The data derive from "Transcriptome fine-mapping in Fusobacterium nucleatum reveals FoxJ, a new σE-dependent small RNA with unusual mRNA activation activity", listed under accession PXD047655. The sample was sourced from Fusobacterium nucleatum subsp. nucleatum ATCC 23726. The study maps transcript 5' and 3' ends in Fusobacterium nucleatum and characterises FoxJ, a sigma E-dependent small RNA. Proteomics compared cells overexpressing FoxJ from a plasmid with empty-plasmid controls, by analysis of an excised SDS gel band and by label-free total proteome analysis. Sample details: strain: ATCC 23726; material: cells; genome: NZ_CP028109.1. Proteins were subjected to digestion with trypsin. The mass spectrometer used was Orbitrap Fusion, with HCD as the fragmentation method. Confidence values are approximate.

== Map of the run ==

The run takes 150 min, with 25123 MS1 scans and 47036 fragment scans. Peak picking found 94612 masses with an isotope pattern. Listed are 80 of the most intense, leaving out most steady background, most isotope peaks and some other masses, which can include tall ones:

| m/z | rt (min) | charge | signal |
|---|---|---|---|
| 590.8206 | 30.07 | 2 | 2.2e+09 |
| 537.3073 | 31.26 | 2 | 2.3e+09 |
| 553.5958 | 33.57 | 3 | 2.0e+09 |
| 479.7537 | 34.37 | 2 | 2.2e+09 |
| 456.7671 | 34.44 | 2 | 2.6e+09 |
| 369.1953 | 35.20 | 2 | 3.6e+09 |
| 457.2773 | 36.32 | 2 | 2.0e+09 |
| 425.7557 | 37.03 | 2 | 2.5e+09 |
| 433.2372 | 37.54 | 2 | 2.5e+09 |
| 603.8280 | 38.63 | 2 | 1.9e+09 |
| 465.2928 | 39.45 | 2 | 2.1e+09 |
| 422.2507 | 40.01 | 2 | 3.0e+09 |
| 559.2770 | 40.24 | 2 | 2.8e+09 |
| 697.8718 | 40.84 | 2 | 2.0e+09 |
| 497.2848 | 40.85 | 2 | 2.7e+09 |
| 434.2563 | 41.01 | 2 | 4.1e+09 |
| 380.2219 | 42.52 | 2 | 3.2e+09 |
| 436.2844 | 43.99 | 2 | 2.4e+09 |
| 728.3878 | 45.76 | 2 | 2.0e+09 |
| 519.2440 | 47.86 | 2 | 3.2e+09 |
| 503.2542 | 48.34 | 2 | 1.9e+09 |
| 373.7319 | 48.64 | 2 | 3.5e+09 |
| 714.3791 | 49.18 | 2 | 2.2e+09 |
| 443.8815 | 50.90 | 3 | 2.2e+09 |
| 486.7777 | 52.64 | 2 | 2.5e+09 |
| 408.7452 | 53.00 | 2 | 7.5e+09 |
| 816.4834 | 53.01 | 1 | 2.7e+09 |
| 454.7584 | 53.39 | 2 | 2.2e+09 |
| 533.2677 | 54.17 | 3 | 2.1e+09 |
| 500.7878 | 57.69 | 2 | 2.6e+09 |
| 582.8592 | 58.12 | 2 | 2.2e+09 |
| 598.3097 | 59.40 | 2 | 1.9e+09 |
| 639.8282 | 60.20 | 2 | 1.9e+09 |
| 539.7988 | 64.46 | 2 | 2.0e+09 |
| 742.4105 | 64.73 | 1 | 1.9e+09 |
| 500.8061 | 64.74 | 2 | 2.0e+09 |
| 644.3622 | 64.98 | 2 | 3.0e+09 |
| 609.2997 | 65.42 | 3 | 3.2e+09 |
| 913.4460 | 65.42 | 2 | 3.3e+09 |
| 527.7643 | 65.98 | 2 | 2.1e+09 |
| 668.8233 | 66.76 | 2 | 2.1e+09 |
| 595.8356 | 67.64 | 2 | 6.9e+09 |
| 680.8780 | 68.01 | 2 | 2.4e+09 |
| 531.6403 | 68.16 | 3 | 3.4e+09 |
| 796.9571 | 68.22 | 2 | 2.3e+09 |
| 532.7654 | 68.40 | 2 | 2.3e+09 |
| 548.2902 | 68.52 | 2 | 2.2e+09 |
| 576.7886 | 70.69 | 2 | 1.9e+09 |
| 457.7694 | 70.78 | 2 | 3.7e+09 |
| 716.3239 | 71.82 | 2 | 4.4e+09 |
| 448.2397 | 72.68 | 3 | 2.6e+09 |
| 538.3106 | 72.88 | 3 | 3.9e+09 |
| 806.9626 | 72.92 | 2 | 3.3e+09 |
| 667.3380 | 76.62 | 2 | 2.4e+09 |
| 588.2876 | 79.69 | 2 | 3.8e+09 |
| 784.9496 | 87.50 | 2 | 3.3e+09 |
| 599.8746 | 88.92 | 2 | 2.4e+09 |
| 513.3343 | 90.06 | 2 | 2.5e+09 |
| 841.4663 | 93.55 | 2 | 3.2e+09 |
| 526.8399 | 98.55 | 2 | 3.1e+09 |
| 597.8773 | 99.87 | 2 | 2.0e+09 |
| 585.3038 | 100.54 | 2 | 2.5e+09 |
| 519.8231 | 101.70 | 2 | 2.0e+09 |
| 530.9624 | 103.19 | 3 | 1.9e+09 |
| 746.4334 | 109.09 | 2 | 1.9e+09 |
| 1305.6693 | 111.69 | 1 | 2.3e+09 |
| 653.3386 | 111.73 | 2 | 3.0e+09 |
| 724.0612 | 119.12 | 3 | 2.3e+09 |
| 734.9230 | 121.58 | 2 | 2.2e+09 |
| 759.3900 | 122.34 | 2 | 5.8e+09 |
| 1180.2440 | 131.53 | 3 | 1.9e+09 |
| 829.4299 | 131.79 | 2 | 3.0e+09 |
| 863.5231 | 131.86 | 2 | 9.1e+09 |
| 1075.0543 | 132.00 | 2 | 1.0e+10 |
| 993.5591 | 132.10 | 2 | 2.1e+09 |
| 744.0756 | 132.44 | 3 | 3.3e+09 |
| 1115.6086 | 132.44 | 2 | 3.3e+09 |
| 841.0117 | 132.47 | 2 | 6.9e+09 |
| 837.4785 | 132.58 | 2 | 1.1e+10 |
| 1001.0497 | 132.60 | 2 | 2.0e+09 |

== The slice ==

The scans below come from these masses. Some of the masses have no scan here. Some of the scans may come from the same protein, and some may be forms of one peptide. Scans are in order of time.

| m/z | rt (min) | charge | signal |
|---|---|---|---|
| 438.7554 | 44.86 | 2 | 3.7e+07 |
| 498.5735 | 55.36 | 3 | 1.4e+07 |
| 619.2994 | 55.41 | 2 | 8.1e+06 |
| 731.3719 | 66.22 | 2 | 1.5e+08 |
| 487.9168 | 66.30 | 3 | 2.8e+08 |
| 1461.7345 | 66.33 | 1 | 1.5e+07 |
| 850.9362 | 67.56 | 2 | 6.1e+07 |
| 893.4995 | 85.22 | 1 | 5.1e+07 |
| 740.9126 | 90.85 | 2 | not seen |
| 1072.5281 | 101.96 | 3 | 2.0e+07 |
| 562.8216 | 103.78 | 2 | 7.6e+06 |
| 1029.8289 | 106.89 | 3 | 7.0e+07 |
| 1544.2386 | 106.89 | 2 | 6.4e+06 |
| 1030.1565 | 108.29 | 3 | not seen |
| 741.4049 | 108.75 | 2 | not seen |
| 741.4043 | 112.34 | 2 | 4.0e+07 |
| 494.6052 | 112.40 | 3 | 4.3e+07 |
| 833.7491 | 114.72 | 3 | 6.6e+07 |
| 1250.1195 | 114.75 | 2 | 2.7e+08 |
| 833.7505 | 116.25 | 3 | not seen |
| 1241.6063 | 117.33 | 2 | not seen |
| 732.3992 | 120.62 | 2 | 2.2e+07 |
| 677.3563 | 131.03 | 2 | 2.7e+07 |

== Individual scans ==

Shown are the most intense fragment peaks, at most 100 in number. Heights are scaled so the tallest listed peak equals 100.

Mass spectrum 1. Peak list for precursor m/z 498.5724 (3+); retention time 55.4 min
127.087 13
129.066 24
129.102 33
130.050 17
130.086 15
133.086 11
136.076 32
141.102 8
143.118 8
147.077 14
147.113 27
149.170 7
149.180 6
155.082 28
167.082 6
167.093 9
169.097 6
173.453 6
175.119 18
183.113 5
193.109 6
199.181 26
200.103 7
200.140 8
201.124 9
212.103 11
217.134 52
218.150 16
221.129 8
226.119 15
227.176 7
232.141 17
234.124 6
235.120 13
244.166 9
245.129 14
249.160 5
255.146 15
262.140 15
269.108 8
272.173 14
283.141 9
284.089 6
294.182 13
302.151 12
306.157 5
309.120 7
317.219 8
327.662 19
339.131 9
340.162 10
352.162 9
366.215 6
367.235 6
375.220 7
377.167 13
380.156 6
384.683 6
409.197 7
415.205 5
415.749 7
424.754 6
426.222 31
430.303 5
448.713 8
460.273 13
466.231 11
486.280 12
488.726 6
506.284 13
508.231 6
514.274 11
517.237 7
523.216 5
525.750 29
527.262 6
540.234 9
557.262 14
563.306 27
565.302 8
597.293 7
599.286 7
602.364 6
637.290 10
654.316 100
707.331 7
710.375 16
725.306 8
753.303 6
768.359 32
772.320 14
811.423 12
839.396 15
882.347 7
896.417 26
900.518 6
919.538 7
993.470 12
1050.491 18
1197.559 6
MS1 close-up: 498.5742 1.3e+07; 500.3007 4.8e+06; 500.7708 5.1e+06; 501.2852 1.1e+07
Interpretation: AGAPFGPGANPMH[Carbamidomethyl]GR
Reliability: leaning, 75%
Annotation:
175.119,y1
232.141,y2
426.222,y3
557.262,y4
654.316,y5
327.662,y5++
768.359,y6
384.683,y6++
839.396,y7
896.417,y8
448.713,y8++
993.470,y9
1050.491,y10
525.750,y10++
1197.559,y11
599.286,y11++
129.066,b2
200.103,b3
409.197,y3-NH3
540.234,y4-NH3
637.290,y5-NH3
488.726,y9-NH3++
517.237,y10-NH3++
212.103,GPG internal
226.119,GAP internal
283.141,ANP internal
302.151,PFG internal
340.162,PGAN internal
527.262,PFGPGA internal

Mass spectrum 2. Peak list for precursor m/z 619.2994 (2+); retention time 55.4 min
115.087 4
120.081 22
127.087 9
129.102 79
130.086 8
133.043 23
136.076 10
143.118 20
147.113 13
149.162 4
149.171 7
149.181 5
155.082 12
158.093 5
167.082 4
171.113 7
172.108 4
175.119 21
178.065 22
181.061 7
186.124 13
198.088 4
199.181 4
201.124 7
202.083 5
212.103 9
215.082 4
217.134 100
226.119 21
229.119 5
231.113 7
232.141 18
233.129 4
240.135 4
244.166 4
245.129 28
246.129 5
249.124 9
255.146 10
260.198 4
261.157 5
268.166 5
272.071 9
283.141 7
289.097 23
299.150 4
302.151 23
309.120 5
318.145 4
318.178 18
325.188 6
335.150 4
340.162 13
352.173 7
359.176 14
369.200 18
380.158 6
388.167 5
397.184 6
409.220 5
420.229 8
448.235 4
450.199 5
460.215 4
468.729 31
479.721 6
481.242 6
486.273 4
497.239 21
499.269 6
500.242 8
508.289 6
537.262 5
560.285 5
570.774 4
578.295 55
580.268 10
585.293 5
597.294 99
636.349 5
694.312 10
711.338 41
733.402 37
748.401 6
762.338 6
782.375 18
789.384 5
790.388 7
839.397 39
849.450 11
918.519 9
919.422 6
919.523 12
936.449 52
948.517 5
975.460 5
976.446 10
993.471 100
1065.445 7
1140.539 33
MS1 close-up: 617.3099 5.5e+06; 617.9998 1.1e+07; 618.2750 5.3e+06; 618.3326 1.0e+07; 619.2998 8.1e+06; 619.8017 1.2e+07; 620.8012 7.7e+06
Interpretation: PFGPGANPMHGR
Reliability: confident, 99%
Annotation:
175.119,y1
232.141,y2
369.200,y3
500.242,y4
597.294,y5
711.338,y6
782.375,y7
839.397,y8
936.449,y9
468.729,y9++
993.471,y10
497.239,y10++
1140.539,y11
570.774,y11++
245.129,b2
302.151,b3
158.093,y1-NH3
352.173,y3-NH3
580.268,y5-NH3
694.312,y6-NH3
919.422,y9-NH3
460.215,y9-NH3++
976.446,y10-NH3
217.134,a2
127.087,GP-CO internal
155.082,GP internal
212.103,NP internal
226.119,PGA internal
283.141,ANP internal
340.162,PGAN internal
359.176,FGPG internal
120.081,imm. F

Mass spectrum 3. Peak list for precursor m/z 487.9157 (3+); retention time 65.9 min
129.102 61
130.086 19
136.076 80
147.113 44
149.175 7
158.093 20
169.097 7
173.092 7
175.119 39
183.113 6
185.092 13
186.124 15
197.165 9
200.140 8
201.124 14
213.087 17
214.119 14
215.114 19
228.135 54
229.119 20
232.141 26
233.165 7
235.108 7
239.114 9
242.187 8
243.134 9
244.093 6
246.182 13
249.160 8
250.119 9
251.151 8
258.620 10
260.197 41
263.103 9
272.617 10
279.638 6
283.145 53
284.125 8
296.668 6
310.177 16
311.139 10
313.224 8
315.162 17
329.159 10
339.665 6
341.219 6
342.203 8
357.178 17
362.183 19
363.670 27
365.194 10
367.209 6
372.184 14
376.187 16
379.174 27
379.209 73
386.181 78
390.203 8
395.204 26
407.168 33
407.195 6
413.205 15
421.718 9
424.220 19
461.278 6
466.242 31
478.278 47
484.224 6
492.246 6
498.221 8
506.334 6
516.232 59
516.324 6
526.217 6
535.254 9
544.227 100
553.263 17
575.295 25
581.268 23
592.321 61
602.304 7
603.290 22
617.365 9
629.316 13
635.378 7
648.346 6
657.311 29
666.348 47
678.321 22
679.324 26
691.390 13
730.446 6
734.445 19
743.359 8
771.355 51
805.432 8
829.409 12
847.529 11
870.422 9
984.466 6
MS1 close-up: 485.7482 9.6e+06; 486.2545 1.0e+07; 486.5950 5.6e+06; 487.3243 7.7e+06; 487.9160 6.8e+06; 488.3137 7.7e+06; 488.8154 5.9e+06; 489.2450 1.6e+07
Interpretation: [Gln->pyro-Glu]-QTGHHLNVNVFGR
Reliability: confident, 99%
Annotation:
175.119,y1
232.141,y2
379.209,y3
478.278,y4
592.321,y5
296.668,y5++
691.390,y6
805.432,y7
213.087,b2
407.168,b4
544.227,b5
272.617,b5++
657.311,b6
329.159,b6++
771.355,b7
386.181,b7++
870.422,b8
984.466,b9
158.093,y1-NH3
215.114,y2-NH3
362.183,y3-NH3
575.295,y5-NH3
526.217,b5-H2O
484.224,b9-NH3++
185.092,a2
379.174,a4
516.232,a5
629.316,a6
743.359,a7
365.194,HLN internal

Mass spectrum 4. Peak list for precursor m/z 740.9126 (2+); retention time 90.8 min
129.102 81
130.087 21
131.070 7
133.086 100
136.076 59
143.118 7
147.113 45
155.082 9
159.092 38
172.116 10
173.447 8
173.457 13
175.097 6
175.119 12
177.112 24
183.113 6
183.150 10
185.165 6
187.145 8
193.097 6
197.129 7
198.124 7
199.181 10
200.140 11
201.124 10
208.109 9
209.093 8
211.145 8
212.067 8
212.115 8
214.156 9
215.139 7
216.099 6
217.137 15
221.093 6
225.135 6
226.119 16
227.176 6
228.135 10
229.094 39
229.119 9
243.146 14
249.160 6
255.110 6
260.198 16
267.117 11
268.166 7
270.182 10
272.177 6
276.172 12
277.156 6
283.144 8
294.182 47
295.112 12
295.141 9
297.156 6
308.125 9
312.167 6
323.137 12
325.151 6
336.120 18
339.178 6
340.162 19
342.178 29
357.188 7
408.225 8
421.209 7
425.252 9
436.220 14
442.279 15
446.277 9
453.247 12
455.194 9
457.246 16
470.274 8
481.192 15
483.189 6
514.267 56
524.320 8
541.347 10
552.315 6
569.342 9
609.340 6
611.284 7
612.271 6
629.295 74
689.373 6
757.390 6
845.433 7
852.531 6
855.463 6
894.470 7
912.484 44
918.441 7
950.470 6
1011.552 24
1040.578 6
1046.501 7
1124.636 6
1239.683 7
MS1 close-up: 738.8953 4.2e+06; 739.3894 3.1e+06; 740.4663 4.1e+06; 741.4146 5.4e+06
Interpretation: KNNLVGLLDGYFK
Reliability: confident, 99%
Annotation:
147.113,y1
294.182,y2
457.246,y3
514.267,y4
629.295,y5
855.463,y7
912.484,y8
1011.552,y9
1124.636,y10
243.146,b2
357.188,b3
470.274,b4
569.342,b5
852.531,b8
129.102,y1-H2O
130.087,y1-NH3
276.172,y2-H2O
277.156,y2-NH3
611.284,y5-H2O
612.271,y5-NH3
894.470,y8-H2O
225.135,b2-H2O
226.119,b2-NH3
339.178,b3-H2O
340.162,b3-NH3
453.247,b4-NH3
552.315,b5-NH3
609.340,b6-NH3
442.279,a4
541.347,a5
270.182,LVG internal
336.120,DGY internal
342.178,NNL internal
483.189,DGYF internal
136.076,imm. Y

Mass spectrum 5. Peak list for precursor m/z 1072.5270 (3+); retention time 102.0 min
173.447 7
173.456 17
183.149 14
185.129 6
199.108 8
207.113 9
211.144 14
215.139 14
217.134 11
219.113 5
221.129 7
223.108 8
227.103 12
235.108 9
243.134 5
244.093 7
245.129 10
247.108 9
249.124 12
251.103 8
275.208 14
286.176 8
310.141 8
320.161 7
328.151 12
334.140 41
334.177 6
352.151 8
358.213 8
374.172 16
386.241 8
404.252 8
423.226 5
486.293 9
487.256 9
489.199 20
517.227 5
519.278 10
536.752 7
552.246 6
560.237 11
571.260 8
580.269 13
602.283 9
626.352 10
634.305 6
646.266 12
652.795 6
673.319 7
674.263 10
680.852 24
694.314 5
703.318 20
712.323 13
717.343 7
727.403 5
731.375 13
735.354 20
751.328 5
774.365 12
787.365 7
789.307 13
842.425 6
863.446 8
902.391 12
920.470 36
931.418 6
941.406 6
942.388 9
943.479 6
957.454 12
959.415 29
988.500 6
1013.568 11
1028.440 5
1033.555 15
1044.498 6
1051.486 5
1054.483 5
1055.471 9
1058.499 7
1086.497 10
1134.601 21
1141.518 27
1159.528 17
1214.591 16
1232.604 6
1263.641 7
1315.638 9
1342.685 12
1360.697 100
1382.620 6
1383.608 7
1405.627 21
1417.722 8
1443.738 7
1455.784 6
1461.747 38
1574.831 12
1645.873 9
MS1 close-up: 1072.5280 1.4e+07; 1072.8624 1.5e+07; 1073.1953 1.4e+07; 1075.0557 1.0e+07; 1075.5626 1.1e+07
Interpretation: LPFEDANDGISYTFAITPETLGKTDDEKK
Reliability: confident, 98%
Annotation:
275.208,y2
404.252,y3
519.278,y4
634.305,y5
735.354,y6
863.446,y7
920.470,y8
1033.555,y9
1134.601,y10
1263.641,y11
1360.697,y12
680.852,y12++
1461.747,y13
731.375,y13++
1574.831,y14
1645.873,y15
211.144,b2
358.213,b3
487.256,b4
602.283,b5
673.319,b6
787.365,b7
902.391,b8
959.415,b9
1159.528,b11
386.241,y3-H2O
717.343,y6-H2O
423.226,y7-H2O++
1342.685,y12-H2O
1443.738,y13-H2O
941.406,b9-H2O
942.388,b9-NH3
1054.483,b10-H2O
1055.471,b10-NH3
1141.518,b11-H2O
1405.627,b13-H2O
1232.604,b23-NH3++
183.149,a2
931.418,a9
185.129,AI internal
199.108,TP internal
215.139,IT internal
217.134,PF-CO internal
219.113,FA internal
221.129,TF-CO internal
223.108,SY-CO internal
227.103,PE internal
245.129,PF internal
249.124,TF internal
251.103,SY internal
286.176,AIT internal
310.141,TPE-H2O internal
320.161,TFA internal
328.151,TPE internal
334.140,SYT-H2O internal
352.151,SYT internal
374.172,PFE internal
489.199,PFED internal
560.237,PFEDA internal
626.352,PETLGK internal

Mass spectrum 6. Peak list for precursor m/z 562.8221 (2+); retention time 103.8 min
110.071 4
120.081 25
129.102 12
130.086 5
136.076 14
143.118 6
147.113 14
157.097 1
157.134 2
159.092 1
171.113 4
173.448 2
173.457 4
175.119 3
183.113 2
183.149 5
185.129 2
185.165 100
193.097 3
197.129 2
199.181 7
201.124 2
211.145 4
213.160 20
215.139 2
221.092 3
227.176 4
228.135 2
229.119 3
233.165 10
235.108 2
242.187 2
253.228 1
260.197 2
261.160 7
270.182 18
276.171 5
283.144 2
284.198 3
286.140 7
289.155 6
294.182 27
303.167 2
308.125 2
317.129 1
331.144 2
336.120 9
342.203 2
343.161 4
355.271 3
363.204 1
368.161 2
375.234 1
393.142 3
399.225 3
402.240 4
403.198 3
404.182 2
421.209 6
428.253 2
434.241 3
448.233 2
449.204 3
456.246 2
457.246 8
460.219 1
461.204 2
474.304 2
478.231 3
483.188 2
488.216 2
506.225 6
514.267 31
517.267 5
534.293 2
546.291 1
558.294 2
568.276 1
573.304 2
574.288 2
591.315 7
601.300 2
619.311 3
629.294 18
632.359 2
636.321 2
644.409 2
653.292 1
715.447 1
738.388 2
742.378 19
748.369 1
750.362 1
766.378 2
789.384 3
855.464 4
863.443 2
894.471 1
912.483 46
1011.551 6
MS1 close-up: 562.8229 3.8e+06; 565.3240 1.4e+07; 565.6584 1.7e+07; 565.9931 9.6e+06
Against scan 4, this peptide measures about 356.18 Da lighter. Recurring here: that scan's y1, y2, y3, y4, y5, y7, y8 and y9. Shifted by that mass: scan 4's b5 to 213.160 (b2 here).
Interpretation: LVGLLDGYFK
Reliability: confident, 99%
Annotation:
147.113,y1
294.182,y2
457.246,y3
514.267,y4
629.294,y5
742.378,y6
855.464,y7
912.483,y8
1011.551,y9
213.160,b2
270.182,b3
129.102,y1-H2O
130.086,y1-NH3
276.171,y2-H2O
894.471,y8-H2O
448.233,y8-NH3++
185.165,a2
242.187,a3
143.118,GL-CO internal
157.097,VG internal
171.113,GL internal
193.097,GY-CO internal
199.181,LL-CO internal
201.124,LD-CO internal
221.092,GY internal
227.176,LL internal
229.119,LD internal
284.198,GLL internal
286.140,LDG internal
336.120,DGY internal
342.203,LLD internal
368.161,GYF internal
399.225,GLLD internal
449.204,LDGY internal
483.188,DGYF internal
120.081,imm. F
136.076,imm. Y

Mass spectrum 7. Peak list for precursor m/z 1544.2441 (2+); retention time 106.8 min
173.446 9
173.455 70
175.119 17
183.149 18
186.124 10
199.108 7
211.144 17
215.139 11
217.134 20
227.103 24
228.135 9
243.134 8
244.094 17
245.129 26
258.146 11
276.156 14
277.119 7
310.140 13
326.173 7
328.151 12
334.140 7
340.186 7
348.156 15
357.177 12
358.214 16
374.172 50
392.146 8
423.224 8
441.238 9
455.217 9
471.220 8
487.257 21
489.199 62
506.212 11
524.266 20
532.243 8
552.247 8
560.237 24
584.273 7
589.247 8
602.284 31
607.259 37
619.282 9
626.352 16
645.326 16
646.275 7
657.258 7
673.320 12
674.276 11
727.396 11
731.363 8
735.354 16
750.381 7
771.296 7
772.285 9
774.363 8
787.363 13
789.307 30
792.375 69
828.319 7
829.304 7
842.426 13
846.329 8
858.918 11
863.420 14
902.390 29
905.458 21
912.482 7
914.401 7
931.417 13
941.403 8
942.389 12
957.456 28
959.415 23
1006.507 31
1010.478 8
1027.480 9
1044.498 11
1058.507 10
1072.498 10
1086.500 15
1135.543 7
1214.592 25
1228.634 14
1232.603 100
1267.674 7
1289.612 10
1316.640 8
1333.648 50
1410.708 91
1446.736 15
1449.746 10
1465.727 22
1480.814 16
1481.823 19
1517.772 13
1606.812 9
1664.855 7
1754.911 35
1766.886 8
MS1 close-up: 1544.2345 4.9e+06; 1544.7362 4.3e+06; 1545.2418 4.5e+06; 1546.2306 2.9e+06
Against scan 5, this peptide measures about 128.09 Da lighter. The peaks in common include scan 5's b2, b3, b4, b5, b6, b7, b8 and b9. Shifted by that mass: that scan's y5 to 506.212 (y4 here), y6 to 607.259 (y5 here), y7 to 735.354 (y6 here), y8 to 792.375 (y7 here), y9 to 905.458 (y8 here).
Interpretation: LPFEDANDGISYTFAITPETLGKTDDEK
Reliability: confident, 99%
Annotation:
276.156,y2
506.212,y4
607.259,y5
735.354,y6
792.375,y7
905.458,y8
1006.507,y9
1135.543,y10
1232.603,y11
1333.648,y12
1446.736,y13
1517.772,y14
1664.855,y15
211.144,b2
358.214,b3
487.257,b4
602.284,b5
673.320,b6
787.363,b7
902.390,b8
959.415,b9
1072.498,b10
258.146,y2-H2O
589.247,y5-H2O
774.363,y7-H2O
1214.592,y11-H2O
750.381,y14-H2O++
584.273,b5-H2O
941.403,b9-H2O
942.389,b9-NH3
183.149,a2
645.326,a6
931.417,a9
1044.498,a10
310.140,TPE-H2O internal
328.151,TPE internal
374.172,PFE internal
392.146,FED internal
441.238,ITPE internal
489.199,PFED internal
560.237,PFEDA internal
626.352,PETLGK internal
674.276,PFEDAN internal

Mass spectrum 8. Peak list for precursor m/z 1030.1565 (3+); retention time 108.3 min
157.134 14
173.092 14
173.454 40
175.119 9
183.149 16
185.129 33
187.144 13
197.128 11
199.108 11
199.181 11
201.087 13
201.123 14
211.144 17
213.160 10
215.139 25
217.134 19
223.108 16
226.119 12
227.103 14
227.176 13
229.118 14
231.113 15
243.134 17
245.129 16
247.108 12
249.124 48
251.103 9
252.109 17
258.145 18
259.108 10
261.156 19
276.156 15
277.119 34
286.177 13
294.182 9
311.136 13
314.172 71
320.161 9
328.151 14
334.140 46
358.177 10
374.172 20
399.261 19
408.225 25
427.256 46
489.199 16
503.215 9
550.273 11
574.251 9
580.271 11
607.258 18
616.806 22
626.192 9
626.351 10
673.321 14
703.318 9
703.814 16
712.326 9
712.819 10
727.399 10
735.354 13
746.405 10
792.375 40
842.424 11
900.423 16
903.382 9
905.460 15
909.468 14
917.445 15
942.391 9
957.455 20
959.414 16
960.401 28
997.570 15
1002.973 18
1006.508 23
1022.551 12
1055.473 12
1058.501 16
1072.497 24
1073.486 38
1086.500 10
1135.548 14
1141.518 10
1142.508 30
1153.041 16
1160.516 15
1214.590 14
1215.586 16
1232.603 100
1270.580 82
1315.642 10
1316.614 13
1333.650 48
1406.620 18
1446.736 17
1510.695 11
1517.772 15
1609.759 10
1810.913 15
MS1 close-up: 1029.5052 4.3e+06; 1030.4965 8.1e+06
Compared with scan 7, the neutral mass is about 0.97 Da heavier. Recurring here: that scan's y7, y8, y9, y10, y11, y12, y13 and y14. Shifted by that mass: that scan's b8 to 903.382, b9 to 960.401, b10 to 1073.486.
Interpretation: LPFEDAN[Deamidated]DGISYTFAITPETLGKTDDEK
Reliability: leaning, 65%
Also possible: LPFEDANDGISYTFAITPETLGKTDDEK via the M+1 peak (doubtful, 20%)
The extra dalton could be deamidation or an isotope peak.
Annotation for the leading candidate:
276.156,y2
607.258,y5
735.354,y6
792.375,y7
905.460,y8
1006.508,y9
1135.548,y10
1232.603,y11
616.806,y11++
1333.650,y12
1446.736,y13
1517.772,y14
211.144,b2
673.321,b6
903.382,b8
960.401,b9
1073.486,b10
1160.516,b11
258.145,y2-H2O
1214.590,y11-H2O
1215.586,y11-NH3
1315.642,y12-H2O
1316.614,y12-NH3
942.391,b9-H2O
1055.473,b10-H2O
1142.508,b11-H2O
1406.620,b13-H2O
183.149,a2
286.177,AIT internal
320.161,TFA internal
328.151,TPE internal
374.172,PFE internal
489.199,PFED internal
626.351,PETLGK internal

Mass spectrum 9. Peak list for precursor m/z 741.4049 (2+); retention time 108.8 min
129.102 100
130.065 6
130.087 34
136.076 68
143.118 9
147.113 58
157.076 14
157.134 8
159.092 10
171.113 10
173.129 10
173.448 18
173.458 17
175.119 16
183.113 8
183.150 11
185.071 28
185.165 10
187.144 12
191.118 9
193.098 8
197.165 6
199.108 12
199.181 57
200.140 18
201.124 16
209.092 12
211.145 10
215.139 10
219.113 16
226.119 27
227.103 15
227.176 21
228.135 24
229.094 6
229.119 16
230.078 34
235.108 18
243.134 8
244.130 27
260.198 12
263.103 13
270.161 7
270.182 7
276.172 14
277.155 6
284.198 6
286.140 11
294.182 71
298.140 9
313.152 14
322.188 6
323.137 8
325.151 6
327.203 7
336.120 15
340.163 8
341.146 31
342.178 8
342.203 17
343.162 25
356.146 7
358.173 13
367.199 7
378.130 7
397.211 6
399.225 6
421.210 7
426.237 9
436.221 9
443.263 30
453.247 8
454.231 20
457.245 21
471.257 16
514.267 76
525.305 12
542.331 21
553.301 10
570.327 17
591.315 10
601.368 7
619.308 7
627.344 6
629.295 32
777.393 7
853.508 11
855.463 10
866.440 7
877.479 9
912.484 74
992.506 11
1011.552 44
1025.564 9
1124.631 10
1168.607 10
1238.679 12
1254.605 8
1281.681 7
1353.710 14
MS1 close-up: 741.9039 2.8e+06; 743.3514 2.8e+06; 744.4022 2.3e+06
Against scan 4, this peptide measures about 0.98 Da heavier. Recurring here: that scan's y2, y3, y4, y5, y7, y8, y9 and y10. Shifted by that mass: that scan's b2 to 244.130, b3 to 358.173, b4 to 471.257, b5 to 570.327, b8 to 853.508.
Interpretation: KN[Deamidated]NLVGLLDGYFK
Reliability: confident, 99%
Annotation:
147.113,y1
294.182,y2
457.245,y3
514.267,y4
629.295,y5
855.463,y7
912.484,y8
1011.552,y9
1124.631,y10
1238.679,y11
1353.710,y12
244.130,b2
358.173,b3
471.257,b4
570.327,b5
627.344,b6
853.508,b8
1025.564,b10
129.102,y1-H2O
130.087,y1-NH3
276.172,y2-H2O
277.155,y2-NH3
226.119,b2-H2O
227.103,b2-NH3
340.163,b3-H2O
341.146,b3-NH3
453.247,b4-H2O
454.231,b4-NH3
553.301,b5-NH3
443.263,a4
542.331,a5
143.118,GL-CO internal
171.113,GL internal
199.181,LL-CO internal
200.140,NL-CO internal
201.124,LD-CO internal
227.176,LL internal
228.135,NL internal
229.119,LD internal
230.078,N[Deamidated]N internal
270.182,LVG internal
284.198,GLL internal
286.140,LDG internal
327.203,NLV internal
336.120,DGY internal
342.203,LLD internal
343.162,N[Deamidated]NL internal
399.225,GLLD internal
136.076,imm. Y

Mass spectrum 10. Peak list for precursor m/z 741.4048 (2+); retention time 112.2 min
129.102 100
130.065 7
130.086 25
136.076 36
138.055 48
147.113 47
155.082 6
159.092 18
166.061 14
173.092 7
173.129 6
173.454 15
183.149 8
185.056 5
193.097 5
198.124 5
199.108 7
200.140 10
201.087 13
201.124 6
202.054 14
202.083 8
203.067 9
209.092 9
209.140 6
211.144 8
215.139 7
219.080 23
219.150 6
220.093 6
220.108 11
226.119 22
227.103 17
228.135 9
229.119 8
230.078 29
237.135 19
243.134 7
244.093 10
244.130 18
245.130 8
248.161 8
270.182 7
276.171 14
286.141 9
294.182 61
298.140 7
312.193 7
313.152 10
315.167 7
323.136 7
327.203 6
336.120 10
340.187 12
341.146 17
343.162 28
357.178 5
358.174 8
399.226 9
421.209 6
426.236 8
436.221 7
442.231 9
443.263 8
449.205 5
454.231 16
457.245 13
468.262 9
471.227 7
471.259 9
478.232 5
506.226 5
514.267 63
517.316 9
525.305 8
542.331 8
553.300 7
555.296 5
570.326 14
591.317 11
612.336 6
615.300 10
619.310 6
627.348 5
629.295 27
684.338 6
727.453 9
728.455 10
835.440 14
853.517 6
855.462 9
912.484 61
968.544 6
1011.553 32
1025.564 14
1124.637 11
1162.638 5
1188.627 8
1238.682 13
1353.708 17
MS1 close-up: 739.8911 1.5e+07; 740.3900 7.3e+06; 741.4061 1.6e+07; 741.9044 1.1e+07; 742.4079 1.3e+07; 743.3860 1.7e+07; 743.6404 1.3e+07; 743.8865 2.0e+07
Same precursor as scan 9, but 3 min later. The peaks in common include that scan's y4, y5, y7, y8, y9, y10, y11 and y12.
Interpretation: KN[Deamidated]NLVGLLDGYFK
Reliability: confident, 99%
Annotation:
147.113,y1
294.182,y2
457.245,y3
514.267,y4
629.295,y5
855.462,y7
912.484,y8
1011.553,y9
1124.637,y10
1238.682,y11
1353.708,y12
244.130,b2
358.174,b3
471.259,b4
570.326,b5
627.348,b6
853.517,b8
968.544,b9
1025.564,b10
1188.627,b11
129.102,y1-H2O
130.086,y1-NH3
276.171,y2-H2O
226.119,b2-H2O
227.103,b2-NH3
341.146,b3-NH3
454.231,b4-NH3
553.300,b5-NH3
443.263,a4
542.331,a5
200.140,NL-CO internal
201.124,LD-CO internal
202.083,N[Deamidated]N-CO internal
228.135,NL internal
229.119,LD internal
230.078,N[Deamidated]N internal
270.182,LVG internal
286.141,LDG internal
327.203,NLV internal
336.120,DGY internal
343.162,N[Deamidated]NL internal
399.226,GLLD internal
442.231,N[Deamidated]NLV internal
449.205,LDGY internal
136.076,imm. Y

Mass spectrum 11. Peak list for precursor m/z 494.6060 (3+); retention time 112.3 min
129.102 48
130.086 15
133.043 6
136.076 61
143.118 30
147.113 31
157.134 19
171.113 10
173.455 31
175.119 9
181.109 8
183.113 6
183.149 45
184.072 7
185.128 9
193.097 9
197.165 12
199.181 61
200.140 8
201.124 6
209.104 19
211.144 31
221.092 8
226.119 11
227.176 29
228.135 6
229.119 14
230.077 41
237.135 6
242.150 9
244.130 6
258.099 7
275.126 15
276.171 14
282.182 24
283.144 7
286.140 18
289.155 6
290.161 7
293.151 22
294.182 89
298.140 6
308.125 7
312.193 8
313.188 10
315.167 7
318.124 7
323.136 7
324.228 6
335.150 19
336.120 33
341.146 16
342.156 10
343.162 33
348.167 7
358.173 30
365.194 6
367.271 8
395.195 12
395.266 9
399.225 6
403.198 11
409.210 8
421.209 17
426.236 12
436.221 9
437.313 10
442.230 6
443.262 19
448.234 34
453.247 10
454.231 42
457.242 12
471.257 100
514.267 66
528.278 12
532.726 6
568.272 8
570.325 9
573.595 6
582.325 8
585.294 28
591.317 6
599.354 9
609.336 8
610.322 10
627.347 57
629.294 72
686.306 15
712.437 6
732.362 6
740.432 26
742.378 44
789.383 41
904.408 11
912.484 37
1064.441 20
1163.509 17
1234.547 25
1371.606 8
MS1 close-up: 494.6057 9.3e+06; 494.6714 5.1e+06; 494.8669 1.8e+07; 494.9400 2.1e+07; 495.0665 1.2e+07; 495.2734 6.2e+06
Same neutral mass as scan 9, at another charge, but 4 min later. Shared peaks include scan 9's b5, b6, y1, y2, y3, y4, y5 and y8.
Interpretation: KN[Deamidated]NLVGLLDGYFK
Reliability: fairly confident, 85%
Also possible: KNN[Deamidated]LVGLLDGYFK (doubtful, 10%)
The site of the modification is ambiguous.
Annotation for the leading candidate:
147.113,y1
294.182,y2
457.242,y3
514.267,y4
629.294,y5
742.378,y6
912.484,y8
244.130,b2
358.173,b3
471.257,b4
570.325,b5
627.347,b6
740.432,b7
129.102,y1-H2O
130.086,y1-NH3
276.171,y2-H2O
448.234,y8-NH3++
226.119,b2-H2O
341.146,b3-NH3
453.247,b4-H2O
454.231,b4-NH3
609.336,b6-H2O
610.322,b6-NH3
443.262,a4
599.354,a6
712.437,a7
143.118,GL-CO internal
171.113,GL internal
193.097,GY-CO internal
199.181,LL-CO internal
200.140,NL-CO internal
201.124,LD-CO internal
221.092,GY internal
227.176,LL internal
228.135,NL internal
229.119,LD internal
230.077,N[Deamidated]N internal
286.140,LDG internal
336.120,DGY internal
343.162,N[Deamidated]NL internal
399.225,GLLD internal
442.230,N[Deamidated]NLV internal
136.076,imm. Y

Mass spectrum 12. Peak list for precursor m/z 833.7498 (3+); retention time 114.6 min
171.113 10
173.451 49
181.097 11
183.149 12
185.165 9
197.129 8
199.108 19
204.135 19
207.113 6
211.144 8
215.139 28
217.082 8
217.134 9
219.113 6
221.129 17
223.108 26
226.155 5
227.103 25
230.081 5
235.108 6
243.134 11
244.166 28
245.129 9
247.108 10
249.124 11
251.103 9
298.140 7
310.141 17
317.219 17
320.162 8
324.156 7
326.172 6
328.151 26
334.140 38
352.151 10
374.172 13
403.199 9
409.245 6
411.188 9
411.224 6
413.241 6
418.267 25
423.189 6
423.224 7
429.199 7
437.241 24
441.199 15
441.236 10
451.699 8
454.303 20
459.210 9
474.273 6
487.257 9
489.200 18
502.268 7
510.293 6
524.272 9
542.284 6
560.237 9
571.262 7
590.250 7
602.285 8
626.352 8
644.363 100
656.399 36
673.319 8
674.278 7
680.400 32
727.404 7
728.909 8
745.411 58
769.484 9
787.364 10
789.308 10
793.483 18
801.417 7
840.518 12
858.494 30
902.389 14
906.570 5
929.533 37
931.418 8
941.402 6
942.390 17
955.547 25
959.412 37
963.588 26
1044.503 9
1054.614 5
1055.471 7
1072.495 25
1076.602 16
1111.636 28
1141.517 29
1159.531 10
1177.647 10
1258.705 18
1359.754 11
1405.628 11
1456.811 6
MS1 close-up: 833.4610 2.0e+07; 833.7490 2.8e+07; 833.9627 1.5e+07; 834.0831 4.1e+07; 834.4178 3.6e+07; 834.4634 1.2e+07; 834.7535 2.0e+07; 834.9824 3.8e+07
Relative to scan 7, the neutral mass is about 588.25 Da lighter. Recurring here: scan 7's b2, b4, b5, b6, b7, b8, b9 and b10. Shifted by that mass: scan 7's y7 to 204.135 (y2 here), y8 to 317.219 (y3 here), y9 to 418.267 (y4 here), y11 to 644.363 (y6 here), y12 to 745.411 (y7 here).
Interpretation: LPFEDANDGISYTFAITPETLGK
Reliability: confident, 99%
Annotation:
204.135,y2
317.219,y3
418.267,y4
644.363,y6
745.411,y7
858.494,y8
929.533,y9
1076.602,y10
1177.647,y11
211.144,b2
487.257,b4
602.285,b5
673.319,b6
787.364,b7
902.389,b8
959.412,b9
1072.495,b10
1159.531,b11
626.352,y6-H2O
727.404,y7-H2O
941.402,b9-H2O
942.390,b9-NH3
1055.471,b10-NH3
1141.517,b11-H2O
1405.628,b13-H2O
183.149,a2
931.418,a9
1044.503,a10
310.141,TPE-H2O internal
320.162,TFA internal
328.151,TPE internal
334.140,SYT-H2O internal
352.151,SYT internal
374.172,PFE internal
429.199,TPET internal
441.236,ITPE internal
489.200,PFED internal
560.237,PFEDA internal
674.278,PFEDAN internal

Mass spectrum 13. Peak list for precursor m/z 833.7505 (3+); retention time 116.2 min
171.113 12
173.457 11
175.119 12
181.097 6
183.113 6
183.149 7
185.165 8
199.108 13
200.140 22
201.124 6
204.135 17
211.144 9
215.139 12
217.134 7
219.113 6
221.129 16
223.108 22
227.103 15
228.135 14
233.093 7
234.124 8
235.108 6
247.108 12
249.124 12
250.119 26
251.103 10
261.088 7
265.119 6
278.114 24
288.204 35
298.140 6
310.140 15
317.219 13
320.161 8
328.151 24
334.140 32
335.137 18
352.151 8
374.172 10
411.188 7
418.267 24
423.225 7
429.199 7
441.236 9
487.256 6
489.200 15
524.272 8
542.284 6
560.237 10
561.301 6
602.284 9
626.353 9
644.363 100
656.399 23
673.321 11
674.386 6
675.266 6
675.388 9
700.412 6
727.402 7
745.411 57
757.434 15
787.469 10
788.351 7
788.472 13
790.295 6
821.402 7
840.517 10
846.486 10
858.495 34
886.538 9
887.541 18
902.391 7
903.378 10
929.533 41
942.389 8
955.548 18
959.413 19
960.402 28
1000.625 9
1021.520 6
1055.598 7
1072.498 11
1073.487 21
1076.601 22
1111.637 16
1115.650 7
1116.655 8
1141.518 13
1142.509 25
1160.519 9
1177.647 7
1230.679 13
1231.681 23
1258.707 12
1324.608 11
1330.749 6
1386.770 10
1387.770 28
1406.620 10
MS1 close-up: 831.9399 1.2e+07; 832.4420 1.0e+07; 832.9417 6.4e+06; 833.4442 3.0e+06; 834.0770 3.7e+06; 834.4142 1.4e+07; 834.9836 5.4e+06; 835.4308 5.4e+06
Same precursor as scan 12, but 2 min later. Recurring here: that scan's y3, y4, y6, y7, y8, y9, y10 and y11.
Interpretation: LPFEDANDGISYTFAITPETLGK
Reliability: confident, 99%
Annotation:
204.135,y2
317.219,y3
418.267,y4
644.363,y6
745.411,y7
858.495,y8
929.533,y9
1076.601,y10
1177.647,y11
211.144,b2
487.256,b4
602.284,b5
673.321,b6
902.391,b8
959.413,b9
1072.498,b10
201.124,y4-NH3++
626.353,y6-H2O
727.402,y7-H2O
942.389,b9-NH3
1141.518,b11-H2O
1142.509,b11-NH3
1406.620,b13-NH3
183.149,a2
310.140,TPE-H2O internal
320.161,TFA internal
328.151,TPE internal
334.140,SYT-H2O internal
352.151,SYT internal
374.172,PFE internal
429.199,TPET internal
441.236,ITPE internal
489.200,PFED internal
560.237,PFEDA internal

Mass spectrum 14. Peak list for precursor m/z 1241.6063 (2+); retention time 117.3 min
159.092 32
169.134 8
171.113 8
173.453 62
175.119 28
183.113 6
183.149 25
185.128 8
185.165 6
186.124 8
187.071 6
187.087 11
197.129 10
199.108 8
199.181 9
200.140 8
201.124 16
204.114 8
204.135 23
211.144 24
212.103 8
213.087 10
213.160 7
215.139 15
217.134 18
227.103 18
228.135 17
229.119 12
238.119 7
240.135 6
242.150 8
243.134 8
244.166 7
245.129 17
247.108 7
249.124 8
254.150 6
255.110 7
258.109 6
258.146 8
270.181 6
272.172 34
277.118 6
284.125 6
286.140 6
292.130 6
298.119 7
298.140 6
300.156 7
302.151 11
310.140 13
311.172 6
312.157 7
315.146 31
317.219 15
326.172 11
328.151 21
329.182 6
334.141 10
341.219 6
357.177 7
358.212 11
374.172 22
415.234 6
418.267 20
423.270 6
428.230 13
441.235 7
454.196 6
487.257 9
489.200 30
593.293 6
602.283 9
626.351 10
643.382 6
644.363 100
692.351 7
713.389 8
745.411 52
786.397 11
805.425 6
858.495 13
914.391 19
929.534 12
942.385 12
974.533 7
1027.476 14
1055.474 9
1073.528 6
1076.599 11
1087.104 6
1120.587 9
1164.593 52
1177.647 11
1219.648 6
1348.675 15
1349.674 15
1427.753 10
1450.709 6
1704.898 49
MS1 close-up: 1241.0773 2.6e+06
Relative to scan 12, the neutral mass is about 17.03 Da lighter. Recurring here: scan 12's y3, y4, y6, y7, y8, y9, y10 and y11. Moved by the same mass: scan 12's b9 to 942.385, b10 to 1055.474.
Interpretation: LPFEDAN[Ammonia-loss]DGISYTFAITPETLGK
Reliability: leaning, 70%
Annotation:
204.135,y2
317.219,y3
418.267,y4
644.363,y6
745.411,y7
858.495,y8
929.534,y9
1076.599,y10
1177.647,y11
1427.753,y13
211.144,b2
358.212,b3
487.257,b4
602.283,b5
942.385,b9
1055.474,b10
186.124,y2-H2O
626.351,y6-H2O
183.149,a2
914.391,a9
1027.476,a10
240.135,GIS-H2O internal
258.146,GIS internal
286.140,DGI internal
310.140,TPE-H2O internal
328.151,TPE internal
374.172,PFE internal
441.235,ITPE internal
489.200,PFED internal

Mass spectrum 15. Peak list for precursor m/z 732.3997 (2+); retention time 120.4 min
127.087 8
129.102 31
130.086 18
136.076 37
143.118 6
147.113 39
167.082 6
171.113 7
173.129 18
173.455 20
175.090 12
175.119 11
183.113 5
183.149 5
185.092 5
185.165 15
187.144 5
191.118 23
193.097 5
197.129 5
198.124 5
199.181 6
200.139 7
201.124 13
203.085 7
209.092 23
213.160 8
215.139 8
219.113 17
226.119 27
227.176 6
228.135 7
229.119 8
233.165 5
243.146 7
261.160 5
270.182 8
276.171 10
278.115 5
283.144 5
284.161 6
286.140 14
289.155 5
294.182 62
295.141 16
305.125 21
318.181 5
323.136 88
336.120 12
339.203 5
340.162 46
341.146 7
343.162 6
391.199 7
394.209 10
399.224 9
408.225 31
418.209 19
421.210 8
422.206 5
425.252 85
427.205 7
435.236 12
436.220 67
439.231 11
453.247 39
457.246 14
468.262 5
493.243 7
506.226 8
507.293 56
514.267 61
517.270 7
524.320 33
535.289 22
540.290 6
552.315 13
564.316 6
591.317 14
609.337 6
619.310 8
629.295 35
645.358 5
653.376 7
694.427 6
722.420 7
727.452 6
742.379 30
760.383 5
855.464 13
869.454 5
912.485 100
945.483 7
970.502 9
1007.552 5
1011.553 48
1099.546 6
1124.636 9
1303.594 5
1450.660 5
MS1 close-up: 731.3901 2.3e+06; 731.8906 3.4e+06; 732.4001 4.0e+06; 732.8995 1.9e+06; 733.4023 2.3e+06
Interpretation: KN[Ammonia-loss]NLVGLLDGYFK
Reliability: tentative, 40%
Also possible: KNN[Ammonia-loss]LVGLLDGYFK (doubtful, 30%)
The site of the modification is ambiguous.
Annotation for the leading candidate:
147.113,y1
294.182,y2
457.246,y3
514.267,y4
629.295,y5
742.379,y6
855.464,y7
912.485,y8
1011.553,y9
1124.636,y10
226.119,b2
340.162,b3
453.247,b4
552.315,b5
609.337,b6
722.420,b7
1007.552,b10
129.102,y1-H2O
130.086,y1-NH3
276.171,y2-H2O
209.092,b2-NH3
323.136,b3-NH3
435.236,b4-H2O
436.220,b4-NH3
535.289,b5-NH3
198.124,a2
425.252,a4
524.320,a5
694.427,a7
143.118,GL-CO internal
171.113,GL internal
185.165,LV-CO internal
199.181,LL-CO internal
200.139,NL-CO internal
201.124,LD-CO internal
213.160,LV internal
227.176,LL internal
228.135,NL internal
229.119,LD internal
270.182,LVG internal
286.140,LDG internal
336.120,DGY internal
399.224,GLLD internal
136.076,imm. Y

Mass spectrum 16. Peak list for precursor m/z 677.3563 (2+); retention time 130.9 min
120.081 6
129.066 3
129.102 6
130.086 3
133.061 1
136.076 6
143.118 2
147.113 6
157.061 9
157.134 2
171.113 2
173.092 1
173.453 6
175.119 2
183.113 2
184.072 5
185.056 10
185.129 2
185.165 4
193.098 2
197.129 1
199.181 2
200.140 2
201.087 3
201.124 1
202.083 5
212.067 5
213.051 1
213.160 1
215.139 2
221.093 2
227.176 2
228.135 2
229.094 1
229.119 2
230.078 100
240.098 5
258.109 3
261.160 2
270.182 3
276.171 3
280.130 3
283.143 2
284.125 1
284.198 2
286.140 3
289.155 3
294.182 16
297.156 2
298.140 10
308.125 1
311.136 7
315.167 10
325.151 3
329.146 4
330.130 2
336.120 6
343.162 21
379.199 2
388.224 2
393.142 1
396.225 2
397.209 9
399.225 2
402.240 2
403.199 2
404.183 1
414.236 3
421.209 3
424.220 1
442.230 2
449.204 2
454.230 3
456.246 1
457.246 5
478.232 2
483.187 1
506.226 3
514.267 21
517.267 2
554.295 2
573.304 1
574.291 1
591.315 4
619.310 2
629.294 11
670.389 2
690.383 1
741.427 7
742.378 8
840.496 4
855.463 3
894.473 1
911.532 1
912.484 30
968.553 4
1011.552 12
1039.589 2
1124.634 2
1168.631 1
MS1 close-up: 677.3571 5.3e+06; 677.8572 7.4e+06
Compared with scan 10, this peptide measures about 128.10 Da lighter. Shared peaks include scan 10's y2, y3, y4, y5, y7, y8, y9 and y10. Moved by the same mass: that scan's b3 to 230.078 (b2 here), b4 to 343.162 (b3 here), b5 to 442.230 (b4 here).
Interpretation: NN[Deamidated]LVGLLDGYFK
Reliability: tentative, 55%
Also possible: N[Deamidated]NLVGLLDGYFK (tentative, 40%)
The site of the modification is ambiguous.
Annotation for the leading candidate:
147.113,y1
294.182,y2
457.246,y3
514.267,y4
629.294,y5
742.378,y6
855.463,y7
912.484,y8
1011.552,y9
1124.634,y10
230.078,b2
343.162,b3
442.230,b4
129.102,y1-H2O
130.086,y1-NH3
276.171,y2-H2O
894.473,y8-H2O
212.067,b2-H2O
213.051,b2-NH3
325.151,b3-H2O
424.220,b4-H2O
202.083,a2
315.167,a3
414.236,a4
143.118,GL-CO internal
171.113,GL internal
185.165,LV-CO internal
193.098,GY-CO internal
199.181,LL-CO internal
201.124,N[Deamidated]L-CO internal
213.160,LV internal
221.093,GY internal
227.176,LL internal
229.119,N[Deamidated]L internal
270.182,LVG internal
284.198,GLL internal
286.140,LDG internal
336.120,DGY internal
399.225,GLLD internal
449.204,LDGY internal
483.187,DGYF internal
120.081,imm. F
136.076,imm. Y

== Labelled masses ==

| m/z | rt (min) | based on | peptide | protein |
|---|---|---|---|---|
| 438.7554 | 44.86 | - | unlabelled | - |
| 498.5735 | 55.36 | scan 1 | AGAPFGPGANPMH[Carbamidomethyl]GR (uncertain) | pflB, if the peptide is right |
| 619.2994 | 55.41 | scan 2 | PFGPGANPMHGR | pflB |
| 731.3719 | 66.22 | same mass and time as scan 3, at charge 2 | [Gln->pyro-Glu]-QTGHHLNVNVFGR | pflB |
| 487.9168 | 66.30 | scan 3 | [Gln->pyro-Glu]-QTGHHLNVNVFGR | pflB |
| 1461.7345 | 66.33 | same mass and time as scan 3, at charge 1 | [Gln->pyro-Glu]-QTGHHLNVNVFGR | pflB |
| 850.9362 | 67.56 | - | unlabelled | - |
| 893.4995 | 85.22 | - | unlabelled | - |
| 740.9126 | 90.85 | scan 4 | KNNLVGLLDGYFK | pflB |
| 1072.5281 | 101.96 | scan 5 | LPFEDANDGISYTFAITPETLGKTDDEKK | pflB |
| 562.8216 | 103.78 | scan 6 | LVGLLDGYFK | pflB |
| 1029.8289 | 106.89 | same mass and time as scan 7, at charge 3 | LPFEDANDGISYTFAITPETLGKTDDEK | pflB |
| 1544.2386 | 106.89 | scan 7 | LPFEDANDGISYTFAITPETLGKTDDEK | pflB |
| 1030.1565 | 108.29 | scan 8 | LPFEDAN[Deamidated]DGISYTFAITPETLGKTDDEK (uncertain) | pflB |
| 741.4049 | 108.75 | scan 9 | KN[Deamidated]NLVGLLDGYFK | pflB |
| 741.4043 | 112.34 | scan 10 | KN[Deamidated]NLVGLLDGYFK | pflB |
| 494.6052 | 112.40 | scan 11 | KN[Deamidated]NLVGLLDGYFK (site uncertain) | pflB |
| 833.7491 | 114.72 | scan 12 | LPFEDANDGISYTFAITPETLGK | pflB |
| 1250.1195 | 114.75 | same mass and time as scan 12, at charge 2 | LPFEDANDGISYTFAITPETLGK | pflB |
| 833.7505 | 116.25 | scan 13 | LPFEDANDGISYTFAITPETLGK | pflB |
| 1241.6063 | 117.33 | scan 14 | LPFEDAN[Ammonia-loss]DGISYTFAITPETLGK (uncertain) | pflB, if the peptide is right |
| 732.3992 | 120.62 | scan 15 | KN[Ammonia-loss]NLVGLLDGYFK (only a guess) | pflB, if the peptide is right |
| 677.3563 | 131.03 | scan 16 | NN[Deamidated]LVGLLDGYFK (site uncertain) | pflB |

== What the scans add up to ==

- Scans 2, 3, 4, 5, 6, 7, 8, 9, 10, 11, 12, 13 and 16: 8 peptides of Formate acetyltransferase (pflB, D5RDZ7). These scans cover residues 617-628 and 643-696 of its 743 residues. Scans 1, 14 and 15 may belong here too.